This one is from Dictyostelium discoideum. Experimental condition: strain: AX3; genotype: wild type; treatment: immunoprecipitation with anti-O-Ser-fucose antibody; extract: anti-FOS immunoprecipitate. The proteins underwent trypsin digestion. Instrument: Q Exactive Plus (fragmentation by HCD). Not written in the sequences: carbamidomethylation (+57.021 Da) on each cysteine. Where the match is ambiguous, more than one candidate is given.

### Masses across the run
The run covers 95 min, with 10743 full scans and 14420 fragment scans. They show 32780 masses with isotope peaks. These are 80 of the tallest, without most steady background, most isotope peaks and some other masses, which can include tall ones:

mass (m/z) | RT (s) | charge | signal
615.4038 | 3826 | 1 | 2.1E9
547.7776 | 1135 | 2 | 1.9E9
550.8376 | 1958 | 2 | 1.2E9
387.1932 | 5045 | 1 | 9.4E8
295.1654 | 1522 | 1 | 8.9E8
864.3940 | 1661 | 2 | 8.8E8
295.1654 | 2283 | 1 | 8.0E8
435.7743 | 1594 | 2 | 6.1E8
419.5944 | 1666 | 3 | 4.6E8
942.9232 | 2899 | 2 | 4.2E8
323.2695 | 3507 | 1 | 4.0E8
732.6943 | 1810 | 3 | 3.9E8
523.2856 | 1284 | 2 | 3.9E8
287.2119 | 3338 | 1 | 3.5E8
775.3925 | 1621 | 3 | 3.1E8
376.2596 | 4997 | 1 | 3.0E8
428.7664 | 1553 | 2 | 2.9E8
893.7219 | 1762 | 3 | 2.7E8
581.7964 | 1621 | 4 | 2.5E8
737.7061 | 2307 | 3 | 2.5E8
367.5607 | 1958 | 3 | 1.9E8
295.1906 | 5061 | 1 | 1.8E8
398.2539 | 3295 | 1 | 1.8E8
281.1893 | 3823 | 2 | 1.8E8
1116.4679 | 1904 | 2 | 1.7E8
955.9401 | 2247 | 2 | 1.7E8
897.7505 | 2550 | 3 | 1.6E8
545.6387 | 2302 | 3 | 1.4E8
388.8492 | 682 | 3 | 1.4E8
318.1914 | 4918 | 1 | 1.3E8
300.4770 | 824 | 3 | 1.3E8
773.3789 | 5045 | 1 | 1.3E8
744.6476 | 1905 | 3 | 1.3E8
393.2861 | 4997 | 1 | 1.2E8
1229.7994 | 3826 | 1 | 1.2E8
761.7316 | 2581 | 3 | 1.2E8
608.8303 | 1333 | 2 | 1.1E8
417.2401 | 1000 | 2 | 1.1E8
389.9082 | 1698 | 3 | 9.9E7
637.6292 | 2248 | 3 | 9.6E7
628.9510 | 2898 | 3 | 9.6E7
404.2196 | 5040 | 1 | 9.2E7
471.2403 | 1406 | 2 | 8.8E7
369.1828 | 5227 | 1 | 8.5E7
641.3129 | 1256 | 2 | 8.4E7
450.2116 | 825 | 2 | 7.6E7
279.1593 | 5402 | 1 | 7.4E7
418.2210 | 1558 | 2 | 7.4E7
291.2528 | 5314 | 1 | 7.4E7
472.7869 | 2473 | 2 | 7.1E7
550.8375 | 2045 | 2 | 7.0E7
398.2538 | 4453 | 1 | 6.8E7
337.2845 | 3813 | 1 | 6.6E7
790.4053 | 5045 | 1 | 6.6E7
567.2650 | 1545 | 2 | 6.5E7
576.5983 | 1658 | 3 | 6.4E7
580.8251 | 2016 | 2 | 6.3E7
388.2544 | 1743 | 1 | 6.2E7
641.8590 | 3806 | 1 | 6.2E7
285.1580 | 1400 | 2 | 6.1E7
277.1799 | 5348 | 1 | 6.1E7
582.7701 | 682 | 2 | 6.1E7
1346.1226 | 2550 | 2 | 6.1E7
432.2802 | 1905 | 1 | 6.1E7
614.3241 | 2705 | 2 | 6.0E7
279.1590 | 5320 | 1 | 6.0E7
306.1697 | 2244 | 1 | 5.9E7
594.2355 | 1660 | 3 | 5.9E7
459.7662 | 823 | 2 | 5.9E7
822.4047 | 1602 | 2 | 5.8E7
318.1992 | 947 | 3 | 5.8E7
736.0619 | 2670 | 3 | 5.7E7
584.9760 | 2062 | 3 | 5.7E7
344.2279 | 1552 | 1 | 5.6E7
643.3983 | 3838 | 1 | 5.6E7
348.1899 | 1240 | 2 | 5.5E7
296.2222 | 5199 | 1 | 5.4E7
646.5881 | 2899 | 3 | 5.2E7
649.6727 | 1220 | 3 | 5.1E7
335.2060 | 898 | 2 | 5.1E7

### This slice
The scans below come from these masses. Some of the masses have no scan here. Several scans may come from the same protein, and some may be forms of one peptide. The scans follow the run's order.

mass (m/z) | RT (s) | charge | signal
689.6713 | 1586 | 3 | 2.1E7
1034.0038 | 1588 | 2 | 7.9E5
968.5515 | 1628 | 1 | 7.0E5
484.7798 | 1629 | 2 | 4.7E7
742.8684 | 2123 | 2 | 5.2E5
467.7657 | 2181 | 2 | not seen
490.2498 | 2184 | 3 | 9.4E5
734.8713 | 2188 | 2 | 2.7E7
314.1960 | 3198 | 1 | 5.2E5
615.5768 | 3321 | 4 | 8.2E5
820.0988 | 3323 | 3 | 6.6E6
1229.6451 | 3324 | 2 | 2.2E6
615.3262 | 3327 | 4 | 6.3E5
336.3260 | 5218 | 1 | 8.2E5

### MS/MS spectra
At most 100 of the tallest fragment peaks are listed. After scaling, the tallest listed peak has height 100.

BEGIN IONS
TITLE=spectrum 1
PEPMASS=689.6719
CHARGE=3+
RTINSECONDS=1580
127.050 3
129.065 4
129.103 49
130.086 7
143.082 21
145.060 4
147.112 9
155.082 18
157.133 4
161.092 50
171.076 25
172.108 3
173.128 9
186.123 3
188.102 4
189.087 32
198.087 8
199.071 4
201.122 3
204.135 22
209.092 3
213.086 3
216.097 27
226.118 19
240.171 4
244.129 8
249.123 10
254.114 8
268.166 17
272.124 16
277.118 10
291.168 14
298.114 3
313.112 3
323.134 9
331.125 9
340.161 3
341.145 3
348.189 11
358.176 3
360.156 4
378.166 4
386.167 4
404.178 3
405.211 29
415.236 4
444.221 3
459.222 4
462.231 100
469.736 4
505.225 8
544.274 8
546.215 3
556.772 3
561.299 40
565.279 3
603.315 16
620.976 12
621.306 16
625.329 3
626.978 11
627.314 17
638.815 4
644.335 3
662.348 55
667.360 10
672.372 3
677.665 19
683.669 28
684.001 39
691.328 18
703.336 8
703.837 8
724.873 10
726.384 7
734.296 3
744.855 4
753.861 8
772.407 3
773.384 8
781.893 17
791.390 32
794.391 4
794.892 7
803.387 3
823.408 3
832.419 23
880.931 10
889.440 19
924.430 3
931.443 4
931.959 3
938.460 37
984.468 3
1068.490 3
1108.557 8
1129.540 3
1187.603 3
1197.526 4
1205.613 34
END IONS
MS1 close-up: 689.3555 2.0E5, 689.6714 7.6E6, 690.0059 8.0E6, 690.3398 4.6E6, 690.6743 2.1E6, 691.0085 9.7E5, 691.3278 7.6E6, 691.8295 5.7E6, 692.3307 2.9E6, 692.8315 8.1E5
Sequence: TSTNTNDKPGIFETVGGGSGK
Match probability: 99%
From: Uncharacterized protein DDB_G0290685 (DDB_G0290685, Q54G14)
Ion assignments:
ion	m/z
internal GS-H2O	127.050
y1-H2O	129.103
y1-NH3	130.086
internal GS	145.060
y1	147.112
internal PG	155.082
a2	161.092
b2-H2O	171.076
internal TV-CO	173.128
y2-H2O	186.123
internal TN-CO	188.102
b2	189.087
internal TN-H2O	198.087
internal TV	201.122
y2	204.135
internal TN	216.097
internal DK	244.129
internal FE-CO	249.123
internal PGI	268.166
b3-H2O	272.124
internal FE	277.118
y3	291.168
internal TND-H2O	313.112
internal TND	331.125
y4	348.189
internal NDK	358.176
internal FET-H2O	360.156
internal FET	378.166
b4-H2O	386.167
b4	404.178
y5	405.211
internal PGIF	415.236
y6-H2O	444.221
internal TNDK	459.222
y6	462.231
y10²⁺	469.736
b5	505.225
y7-NH3	544.274
y7	561.299
b11²⁺	565.279
y13²⁺	603.315
y19³⁺	626.978
y19³⁺+i	627.314
b12²⁺	638.815
y8-H2O	644.335
y8	662.348
y14²⁺	667.360
prec-H2O³⁺	683.669
prec-NH3³⁺	684.001
b13²⁺	703.336
b13²⁺+i	703.837
y15²⁺	724.873
b7	734.296
b14-H2O²⁺	744.855
b14²⁺	753.861
y9-H2O	773.384
y16²⁺	781.893
y9	791.390
b15-H2O²⁺	794.391
b15²⁺	803.387
y17-H2O²⁺	823.408
y17²⁺	832.419
y18-NH3²⁺	880.931
y18²⁺	889.440
y19-NH3²⁺	931.443
y10	938.460
y12	1108.557
b11	1129.540
y13-H2O	1187.603
y13	1205.613

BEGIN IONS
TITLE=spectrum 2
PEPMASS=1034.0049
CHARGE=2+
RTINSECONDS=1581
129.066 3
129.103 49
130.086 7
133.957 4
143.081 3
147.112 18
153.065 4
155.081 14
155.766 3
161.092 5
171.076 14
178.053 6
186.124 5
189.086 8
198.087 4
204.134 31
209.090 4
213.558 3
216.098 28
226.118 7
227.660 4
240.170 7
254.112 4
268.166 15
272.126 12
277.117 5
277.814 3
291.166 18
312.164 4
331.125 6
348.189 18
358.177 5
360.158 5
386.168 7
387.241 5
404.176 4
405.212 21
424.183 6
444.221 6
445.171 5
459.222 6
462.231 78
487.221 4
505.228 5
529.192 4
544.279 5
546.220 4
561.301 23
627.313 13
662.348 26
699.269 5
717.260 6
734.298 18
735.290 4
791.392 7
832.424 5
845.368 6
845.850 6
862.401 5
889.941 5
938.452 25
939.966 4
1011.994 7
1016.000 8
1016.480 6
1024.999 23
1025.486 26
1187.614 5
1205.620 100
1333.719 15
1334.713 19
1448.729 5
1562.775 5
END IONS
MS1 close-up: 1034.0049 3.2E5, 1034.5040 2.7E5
The same neutral mass as scan 1, in a different charge state and at about the same time. Recurring here: that scan's y5, y6, y7, y8, y9, y10, y13 and y17²⁺.
Sequence: TSTNTNDKPGIFETVGGGSGK
Match probability: 99%
From: Uncharacterized protein DDB_G0290685 (DDB_G0290685, Q54G14)
Ion assignments:
ion	m/z
y1-H2O	129.103
y1-NH3	130.086
y1	147.112
internal PG	155.081
a2	161.092
b2-H2O	171.076
y2-H2O	186.124
b2	189.086
internal TN-H2O	198.087
y2	204.134
internal TN	216.098
internal PGI	268.166
b3-H2O	272.126
internal FE	277.117
y3	291.166
internal TND	331.125
y4	348.189
b4-H2O	386.168
b4	404.176
y5	405.212
y6-H2O	444.221
internal NTND	445.171
internal TNDK	459.222
y6	462.231
b5-H2O	487.221
b5	505.228
y7-NH3	544.279
y7	561.301
y8	662.348
b7-NH3	717.260
b7	734.298
y9	791.392
y17²⁺	832.424
b8-NH3	845.368
b8	862.401
y10	938.452
y19²⁺	939.966
b10	1016.480
prec-H2O²⁺	1024.999
prec-NH3²⁺	1025.486
y13-H2O	1187.614
y13	1205.620
y14	1333.719
y14+i	1334.713
y15	1448.729
y16	1562.775

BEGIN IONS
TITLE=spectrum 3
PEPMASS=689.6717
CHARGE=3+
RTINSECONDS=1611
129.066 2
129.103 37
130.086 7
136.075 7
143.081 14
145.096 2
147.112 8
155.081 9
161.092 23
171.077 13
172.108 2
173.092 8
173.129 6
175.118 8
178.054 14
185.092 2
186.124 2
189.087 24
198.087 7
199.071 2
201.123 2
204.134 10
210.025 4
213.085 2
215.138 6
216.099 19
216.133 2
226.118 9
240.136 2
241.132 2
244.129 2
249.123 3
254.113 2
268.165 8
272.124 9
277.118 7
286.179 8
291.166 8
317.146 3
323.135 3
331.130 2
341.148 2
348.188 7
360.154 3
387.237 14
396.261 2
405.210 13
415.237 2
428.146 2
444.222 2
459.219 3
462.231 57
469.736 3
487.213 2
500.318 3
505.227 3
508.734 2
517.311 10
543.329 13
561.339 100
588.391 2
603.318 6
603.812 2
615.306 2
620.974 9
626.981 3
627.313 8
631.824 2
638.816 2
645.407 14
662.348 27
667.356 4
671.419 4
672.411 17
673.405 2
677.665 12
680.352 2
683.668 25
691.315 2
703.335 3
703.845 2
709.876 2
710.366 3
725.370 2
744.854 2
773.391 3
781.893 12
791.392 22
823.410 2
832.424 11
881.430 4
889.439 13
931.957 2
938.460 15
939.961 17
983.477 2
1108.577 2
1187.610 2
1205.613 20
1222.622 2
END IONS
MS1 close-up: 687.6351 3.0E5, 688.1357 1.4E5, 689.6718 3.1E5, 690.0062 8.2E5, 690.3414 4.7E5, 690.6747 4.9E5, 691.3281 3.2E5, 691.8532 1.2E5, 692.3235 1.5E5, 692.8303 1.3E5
The same precursor as scan 1. The peaks in common include that scan's y12, y13, y13²⁺, y14²⁺, y16²⁺, y17²⁺, y18²⁺ and y19³⁺.
Sequence: TSTNTNDKPGIFETVGGGSGK
Match probability: 99%
From: Uncharacterized protein DDB_G0290685 (DDB_G0290685, Q54G14)
Ion assignments:
ion	m/z
y1-H2O	129.103
y1-NH3	130.086
y1	147.112
internal PG	155.081
a2	161.092
b2-H2O	171.077
internal TV-CO	173.129
y2-H2O	186.124
b2	189.087
internal TN-H2O	198.087
internal TV	201.123
y2	204.134
internal TN	216.099
internal DK-CO	216.133
internal DK	244.129
internal FE-CO	249.123
internal PGI	268.165
b3-H2O	272.124
internal FE	277.118
y3	291.166
internal TNT	317.146
y4	348.188
internal KPGI	396.261
y5	405.210
internal PGIF	415.237
y6-H2O	444.222
internal TNDK	459.219
y6	462.231
y10²⁺	469.736
b5-H2O	487.213
b5	505.227
b10²⁺	508.734
y13²⁺	603.318
y19³⁺	626.981
b12²⁺	638.816
y8	662.348
y14²⁺	667.356
prec-H2O³⁺	683.668
b13²⁺	703.335
b14-H2O²⁺	744.854
y9-H2O	773.391
y16²⁺	781.893
y9	791.392
y17-H2O²⁺	823.410
y17²⁺	832.424
y18²⁺	889.439
y10	938.460
y19²⁺	939.961
y20²⁺	983.477
y12	1108.577
y13-H2O	1187.610
y13	1205.613

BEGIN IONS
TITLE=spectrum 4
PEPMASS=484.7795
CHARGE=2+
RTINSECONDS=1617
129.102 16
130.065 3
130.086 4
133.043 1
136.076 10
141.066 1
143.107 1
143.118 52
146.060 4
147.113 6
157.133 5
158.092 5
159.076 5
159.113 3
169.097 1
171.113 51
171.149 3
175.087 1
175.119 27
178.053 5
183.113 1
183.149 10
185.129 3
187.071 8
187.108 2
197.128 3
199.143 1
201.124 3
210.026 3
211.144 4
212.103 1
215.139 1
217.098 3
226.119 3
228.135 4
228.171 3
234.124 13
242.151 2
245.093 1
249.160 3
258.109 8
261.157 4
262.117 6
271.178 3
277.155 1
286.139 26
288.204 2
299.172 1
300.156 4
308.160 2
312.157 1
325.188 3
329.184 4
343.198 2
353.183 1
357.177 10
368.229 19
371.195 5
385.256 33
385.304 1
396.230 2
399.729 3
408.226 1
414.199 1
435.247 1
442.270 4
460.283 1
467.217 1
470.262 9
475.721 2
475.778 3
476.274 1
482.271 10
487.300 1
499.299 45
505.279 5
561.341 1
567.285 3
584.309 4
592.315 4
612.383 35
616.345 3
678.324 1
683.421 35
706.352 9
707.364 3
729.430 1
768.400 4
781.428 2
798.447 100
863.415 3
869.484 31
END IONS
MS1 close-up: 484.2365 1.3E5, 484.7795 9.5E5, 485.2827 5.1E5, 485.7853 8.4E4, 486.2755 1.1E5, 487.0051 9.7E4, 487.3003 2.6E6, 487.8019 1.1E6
Sequence: VADALNPIR
Match probability: 99%
From: Uncharacterized protein DDB_G0290685 (DDB_G0290685, Q54G14)
Ion assignments:
ion	m/z
a2	143.118
internal AL-CO	157.133
y1-NH3	158.092
internal AD-CO	159.076
b2	171.113
y1	175.119
internal PI-CO	183.149
internal AL	185.129
internal AD	187.071
internal PI	211.144
internal NP	212.103
internal LN	228.135
internal ADA	258.109
y2-NH3	271.178
b3	286.139
y2	288.204
internal ALN	299.172
internal DAL	300.156
internal LNP	325.188
a4	329.184
b4	357.177
y3-NH3	368.229
internal ADAL	371.195
y3	385.256
y7²⁺	399.729
internal DALN	414.199
y8²⁺	435.247
a5	442.270
b5	470.262
prec-H2O²⁺	475.778
y4-NH3	482.271
y4	499.299
b6	584.309
y5	612.383
y6	683.421
y7-NH3	781.428
y7	798.447
y8	869.484

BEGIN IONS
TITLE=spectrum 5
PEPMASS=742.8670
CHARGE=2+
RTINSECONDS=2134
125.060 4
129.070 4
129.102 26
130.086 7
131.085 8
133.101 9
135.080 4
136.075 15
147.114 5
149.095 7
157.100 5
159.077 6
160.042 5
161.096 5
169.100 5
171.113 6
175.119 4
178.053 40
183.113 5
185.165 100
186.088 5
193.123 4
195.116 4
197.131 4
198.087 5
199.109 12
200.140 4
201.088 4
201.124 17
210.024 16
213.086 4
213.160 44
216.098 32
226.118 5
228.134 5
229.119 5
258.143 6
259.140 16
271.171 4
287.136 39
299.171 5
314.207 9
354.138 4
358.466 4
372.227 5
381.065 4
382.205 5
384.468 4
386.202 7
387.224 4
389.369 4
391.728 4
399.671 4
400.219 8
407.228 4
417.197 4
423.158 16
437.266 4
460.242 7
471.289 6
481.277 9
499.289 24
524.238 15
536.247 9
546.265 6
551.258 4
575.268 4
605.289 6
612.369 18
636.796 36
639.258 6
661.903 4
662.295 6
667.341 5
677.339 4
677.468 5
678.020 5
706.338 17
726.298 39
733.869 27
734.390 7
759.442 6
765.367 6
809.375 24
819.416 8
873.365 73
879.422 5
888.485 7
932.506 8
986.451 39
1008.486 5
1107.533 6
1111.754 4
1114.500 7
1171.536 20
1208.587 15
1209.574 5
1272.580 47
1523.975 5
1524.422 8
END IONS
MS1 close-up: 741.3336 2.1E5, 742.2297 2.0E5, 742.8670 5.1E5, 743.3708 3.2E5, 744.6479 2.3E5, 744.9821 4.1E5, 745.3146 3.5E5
Sequence: IVTGGAIFSDTM(ox)EK
Match probability: 99%
From: Uncharacterized protein DDB_G0290685 (DDB_G0290685, Q54G14)
Ion assignments:
ion	m/z
y1-H2O	129.102
y1-NH3	130.086
y1	147.114
internal TG	159.077
internal VT-H2O	183.113
a2	185.165
internal GGA	186.088
internal TGG-H2O	198.087
internal VT	201.124
b2	213.160
internal TGG	216.098
y2-H2O	258.143
internal TGGA	287.136
internal GGAI	299.171
b3	314.207
y4-CH4SO	460.242
a6	471.289
b6-H2O	481.277
b6	499.289
y4	524.238
y5-CH4SO	575.268
b7	612.369
y12²⁺	636.796
y5	639.258
y6-CH4SO	662.295
y6	726.298
prec-H2O²⁺	733.869
b8	759.442
y7	873.365
y8	986.451
y11-CH4SO	1107.533
y10	1114.500
y11	1171.536
y12-CH4SO	1208.587
b12	1209.574
y12	1272.580

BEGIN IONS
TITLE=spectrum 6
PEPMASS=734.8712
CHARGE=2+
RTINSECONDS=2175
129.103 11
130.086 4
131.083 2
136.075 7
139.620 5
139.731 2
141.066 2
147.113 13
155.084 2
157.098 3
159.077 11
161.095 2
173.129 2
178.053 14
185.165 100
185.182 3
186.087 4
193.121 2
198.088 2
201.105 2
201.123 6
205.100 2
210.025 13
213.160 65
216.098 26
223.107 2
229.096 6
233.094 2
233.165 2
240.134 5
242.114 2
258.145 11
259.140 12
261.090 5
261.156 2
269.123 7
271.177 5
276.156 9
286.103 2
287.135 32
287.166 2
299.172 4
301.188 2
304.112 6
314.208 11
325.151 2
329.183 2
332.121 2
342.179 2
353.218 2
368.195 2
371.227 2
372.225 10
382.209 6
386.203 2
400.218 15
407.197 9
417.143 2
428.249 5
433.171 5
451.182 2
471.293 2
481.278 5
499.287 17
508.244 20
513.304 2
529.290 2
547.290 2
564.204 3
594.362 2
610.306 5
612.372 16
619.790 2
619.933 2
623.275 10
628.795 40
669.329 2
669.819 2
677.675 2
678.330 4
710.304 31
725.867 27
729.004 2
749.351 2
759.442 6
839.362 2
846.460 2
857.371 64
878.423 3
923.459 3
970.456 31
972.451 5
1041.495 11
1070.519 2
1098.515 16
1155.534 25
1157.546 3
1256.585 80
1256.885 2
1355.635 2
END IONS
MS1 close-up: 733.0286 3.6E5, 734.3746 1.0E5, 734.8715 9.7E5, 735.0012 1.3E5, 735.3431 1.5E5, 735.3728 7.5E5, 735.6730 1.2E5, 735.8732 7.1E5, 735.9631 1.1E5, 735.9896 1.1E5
Compared with scan 5, this peptide measures about 15.99 Da lighter. The peaks in common include scan 5's b2, b3, b6, b7, b8 and y1. Moved by the same mass: scan 5's y4 to 508.244, y5 to 623.275, y6 to 710.304, y7 to 857.371, y8 to 970.456.
Sequence: IVTGGAIFSDTMEK
Match probability: 99%
From: Uncharacterized protein DDB_G0290685 (DDB_G0290685, Q54G14)
Ion assignments:
ion	m/z
y1-H2O	129.103
y1-NH3	130.086
internal TG-CO	131.083
internal TG-H2O	141.066
y1	147.113
internal TG	159.077
internal VT-CO	173.129
a2	185.165
internal GGA	186.087
internal TGG-H2O	198.088
internal VT	201.123
internal TM-CO	205.100
b2	213.160
internal TGG	216.098
internal TM	233.094
y2-H2O	258.145
internal ME	261.090
y2	276.156
internal SDT-H2O	286.103
internal TGGA	287.135
internal GGAI	299.172
internal SDT	304.112
b3	314.208
b4-H2O	353.218
b4	371.227
y3	407.197
b5	428.249
internal FSDT	451.182
a6	471.293
b6-H2O	481.278
b6	499.287
y4	508.244
b7-H2O	594.362
b7	612.372
y12-H2O²⁺	619.790
y5	623.275
y12²⁺	628.795
y13-H2O²⁺	669.329
y13-NH3²⁺	669.819
y13²⁺	678.330
y6	710.304
prec-H2O²⁺	725.867
b8	759.442
y7-H2O	839.362
y7	857.371
y8	970.456
y9	1041.495
y10	1098.515
y11	1155.534
y12	1256.585

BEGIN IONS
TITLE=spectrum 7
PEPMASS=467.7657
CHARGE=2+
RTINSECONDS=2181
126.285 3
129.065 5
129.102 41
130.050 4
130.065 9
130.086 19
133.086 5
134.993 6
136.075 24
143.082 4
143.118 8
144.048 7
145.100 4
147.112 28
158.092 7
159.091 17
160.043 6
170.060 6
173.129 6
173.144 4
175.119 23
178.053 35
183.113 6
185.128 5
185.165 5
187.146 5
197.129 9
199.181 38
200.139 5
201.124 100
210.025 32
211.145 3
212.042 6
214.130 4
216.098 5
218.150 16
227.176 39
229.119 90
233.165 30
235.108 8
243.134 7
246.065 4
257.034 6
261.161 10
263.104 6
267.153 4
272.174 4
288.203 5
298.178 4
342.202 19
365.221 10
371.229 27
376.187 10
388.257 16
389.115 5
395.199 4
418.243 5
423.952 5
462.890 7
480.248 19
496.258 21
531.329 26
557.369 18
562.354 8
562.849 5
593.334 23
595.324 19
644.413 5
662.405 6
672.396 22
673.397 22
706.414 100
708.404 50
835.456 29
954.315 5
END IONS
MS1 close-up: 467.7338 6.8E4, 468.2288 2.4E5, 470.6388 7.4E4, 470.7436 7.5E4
Sequence: VEIIDFAK
Match probability: 99%
From: Leucine-rich repeat protein lrrA (lrrA, Q54AX5)
Ion assignments:
ion	m/z
y1-H2O	129.102
y1-NH3	130.086
y1	147.112
y2-H2O	200.139
a2	201.124
y2	218.150
b2	229.119
b3	342.202
y3	365.221
internal IDF	376.187
y4	480.248
y5	593.334
y6	706.414
y7	835.456

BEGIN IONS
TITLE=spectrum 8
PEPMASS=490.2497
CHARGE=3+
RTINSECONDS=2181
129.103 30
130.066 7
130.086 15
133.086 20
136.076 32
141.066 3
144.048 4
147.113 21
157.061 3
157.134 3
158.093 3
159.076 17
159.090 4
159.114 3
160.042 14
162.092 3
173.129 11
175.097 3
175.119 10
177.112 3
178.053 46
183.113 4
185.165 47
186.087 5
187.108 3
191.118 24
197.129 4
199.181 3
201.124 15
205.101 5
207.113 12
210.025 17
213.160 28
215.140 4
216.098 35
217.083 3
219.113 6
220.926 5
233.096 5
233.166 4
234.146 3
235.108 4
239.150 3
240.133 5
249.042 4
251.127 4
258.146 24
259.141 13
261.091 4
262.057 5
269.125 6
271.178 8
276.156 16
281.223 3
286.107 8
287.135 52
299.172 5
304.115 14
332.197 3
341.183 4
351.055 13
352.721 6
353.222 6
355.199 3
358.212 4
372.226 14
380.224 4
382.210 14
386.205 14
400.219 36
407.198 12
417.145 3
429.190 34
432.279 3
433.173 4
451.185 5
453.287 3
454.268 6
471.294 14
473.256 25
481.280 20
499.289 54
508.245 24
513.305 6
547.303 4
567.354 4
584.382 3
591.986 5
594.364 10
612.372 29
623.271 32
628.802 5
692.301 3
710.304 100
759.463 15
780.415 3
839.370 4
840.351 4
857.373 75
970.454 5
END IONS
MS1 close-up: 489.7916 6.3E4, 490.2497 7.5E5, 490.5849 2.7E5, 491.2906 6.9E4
Same neutral mass as scan 6, at another charge and at about the same time. The peaks in common include scan 6's y2, y3, y4, y5, y6, y7, y8 and y12²⁺.
Sequence: IVTGGAIFSDTMEK
Match probability: 99%
From: Uncharacterized protein DDB_G0290685 (DDB_G0290685, Q54G14)
Ion assignments:
ion	m/z
y1-H2O	129.103
y2-NH3²⁺	130.066
y1-NH3	130.086
internal TG-H2O	141.066
y1	147.113
internal TG	159.076
internal VT-CO	173.129
internal VT-H2O	183.113
a2	185.165
internal GGA	186.087
internal VT	201.124
internal TM-CO	205.101
internal FS-CO	207.113
b2	213.160
internal TGG	216.098
internal DT	217.083
internal TM	233.096
internal FS	235.108
y2-H2O	258.146
internal ME	261.091
y2	276.156
internal SDT-H2O	286.107
internal TGGA	287.135
internal GGAI	299.172
internal SDT	304.115
internal AIF	332.197
b4-H2O	353.222
y3	407.198
y7²⁺	429.190
internal FSDT	451.185
a6	471.294
b6-H2O	481.280
b6	499.289
y4	508.245
a7	584.382
b7-H2O	594.364
b7	612.372
y5	623.271
y12²⁺	628.802
y6	710.304
y7-H2O	839.370
y7-NH3	840.351
y7	857.373
y8	970.454

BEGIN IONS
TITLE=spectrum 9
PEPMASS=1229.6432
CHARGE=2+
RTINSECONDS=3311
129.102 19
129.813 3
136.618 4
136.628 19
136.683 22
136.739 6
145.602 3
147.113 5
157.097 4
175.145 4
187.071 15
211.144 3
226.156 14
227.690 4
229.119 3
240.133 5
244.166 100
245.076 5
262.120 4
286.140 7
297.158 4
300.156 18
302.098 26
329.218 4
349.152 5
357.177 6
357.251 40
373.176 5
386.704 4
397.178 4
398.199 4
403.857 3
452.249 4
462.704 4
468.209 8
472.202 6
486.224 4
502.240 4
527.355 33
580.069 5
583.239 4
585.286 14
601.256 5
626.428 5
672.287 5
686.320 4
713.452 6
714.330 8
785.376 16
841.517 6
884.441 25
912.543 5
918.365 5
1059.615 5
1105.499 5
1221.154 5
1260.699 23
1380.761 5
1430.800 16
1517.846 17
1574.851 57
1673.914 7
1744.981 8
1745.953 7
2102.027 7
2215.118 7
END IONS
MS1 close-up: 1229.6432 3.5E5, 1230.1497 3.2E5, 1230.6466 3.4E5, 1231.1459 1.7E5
Sequence: LADEGVEAVGSGISNFAQSVGIIPK
Match probability: 98%
From: Uncharacterized protein DDB_G0290685 (DDB_G0290685, Q54G14)
Ion assignments:
ion	m/z
y1-H2O	129.102
y1	147.113
internal GV	157.097
internal AD	187.071
internal IP	211.144
y2-H2O	226.156
internal VE	229.119
y2	244.166
internal DE	245.076
internal NF	262.120
internal EGV	286.140
b3	300.156
internal DEG	302.098
internal SNF	349.152
internal GVEA	357.177
y3	357.251
b5-H2O	468.209
b5	486.224
y5	527.355
b6	585.286
y6	626.428
y7	713.452
b7	714.330
b8	785.376
y8	841.517
b9	884.441
y9	912.543
y10	1059.615
prec-NH3²⁺	1221.154
y12	1260.699
y14	1430.800
y15	1517.846
y16	1574.851
y17	1673.914
y18	1744.981
b22	2102.027
b23	2215.118

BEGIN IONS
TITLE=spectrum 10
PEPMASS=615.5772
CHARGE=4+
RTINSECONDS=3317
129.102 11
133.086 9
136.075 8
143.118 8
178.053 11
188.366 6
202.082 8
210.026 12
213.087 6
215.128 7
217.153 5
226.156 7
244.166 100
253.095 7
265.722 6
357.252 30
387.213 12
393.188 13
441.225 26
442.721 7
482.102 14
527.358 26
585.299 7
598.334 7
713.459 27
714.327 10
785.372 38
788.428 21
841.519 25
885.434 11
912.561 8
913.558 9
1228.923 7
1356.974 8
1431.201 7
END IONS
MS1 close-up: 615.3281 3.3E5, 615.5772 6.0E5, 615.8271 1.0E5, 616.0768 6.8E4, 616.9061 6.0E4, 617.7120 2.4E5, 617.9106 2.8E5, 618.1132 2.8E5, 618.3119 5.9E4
Sequence: LADEGVEAVGSGISNFAQSVGIIPK as its M+1 isotope
Match probability: 90%
From: Uncharacterized protein DDB_G0290685 (DDB_G0290685, Q54G14)
Ion assignments:
ion	m/z
y1-H2O	129.102
internal SN	202.082
y2-H2O	226.156
y2	244.166
y3	357.252
y5	527.358
y7	713.459
b7	714.327
b8	785.372
y8	841.519
y9	912.561
y9+i	913.558

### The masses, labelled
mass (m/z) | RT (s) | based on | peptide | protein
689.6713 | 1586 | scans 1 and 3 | TSTNTNDKPGIFETVGGGSGK | DDB_G0290685
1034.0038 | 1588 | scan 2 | TSTNTNDKPGIFETVGGGSGK | DDB_G0290685
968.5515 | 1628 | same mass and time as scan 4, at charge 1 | VADALNPIR | DDB_G0290685
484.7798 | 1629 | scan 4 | VADALNPIR | DDB_G0290685
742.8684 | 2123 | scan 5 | IVTGGAIFSDTM(ox)EK | DDB_G0290685
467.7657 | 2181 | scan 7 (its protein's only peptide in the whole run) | VEIIDFAK | lrrA (rests on one peptide)
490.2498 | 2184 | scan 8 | IVTGGAIFSDTMEK | DDB_G0290685
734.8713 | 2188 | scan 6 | IVTGGAIFSDTMEK | DDB_G0290685
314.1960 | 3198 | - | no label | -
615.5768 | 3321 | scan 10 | LADEGVEAVGSGISNFAQSVGIIPK as its M+1 isotope | DDB_G0290685
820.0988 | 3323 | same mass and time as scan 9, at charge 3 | LADEGVEAVGSGISNFAQSVGIIPK | DDB_G0290685
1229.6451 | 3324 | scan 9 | LADEGVEAVGSGISNFAQSVGIIPK | DDB_G0290685
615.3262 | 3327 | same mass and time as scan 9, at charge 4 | LADEGVEAVGSGISNFAQSVGIIPK | DDB_G0290685
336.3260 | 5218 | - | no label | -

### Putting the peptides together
- Scans 1, 2, 3, 4, 5, 6, 8, 9 and 10: 4 peptides of Uncharacterized protein DDB_G0290685 (DDB_G0290685, Q54G14). These scans cover residues 311-354 and 362-386 of its 1081 residues.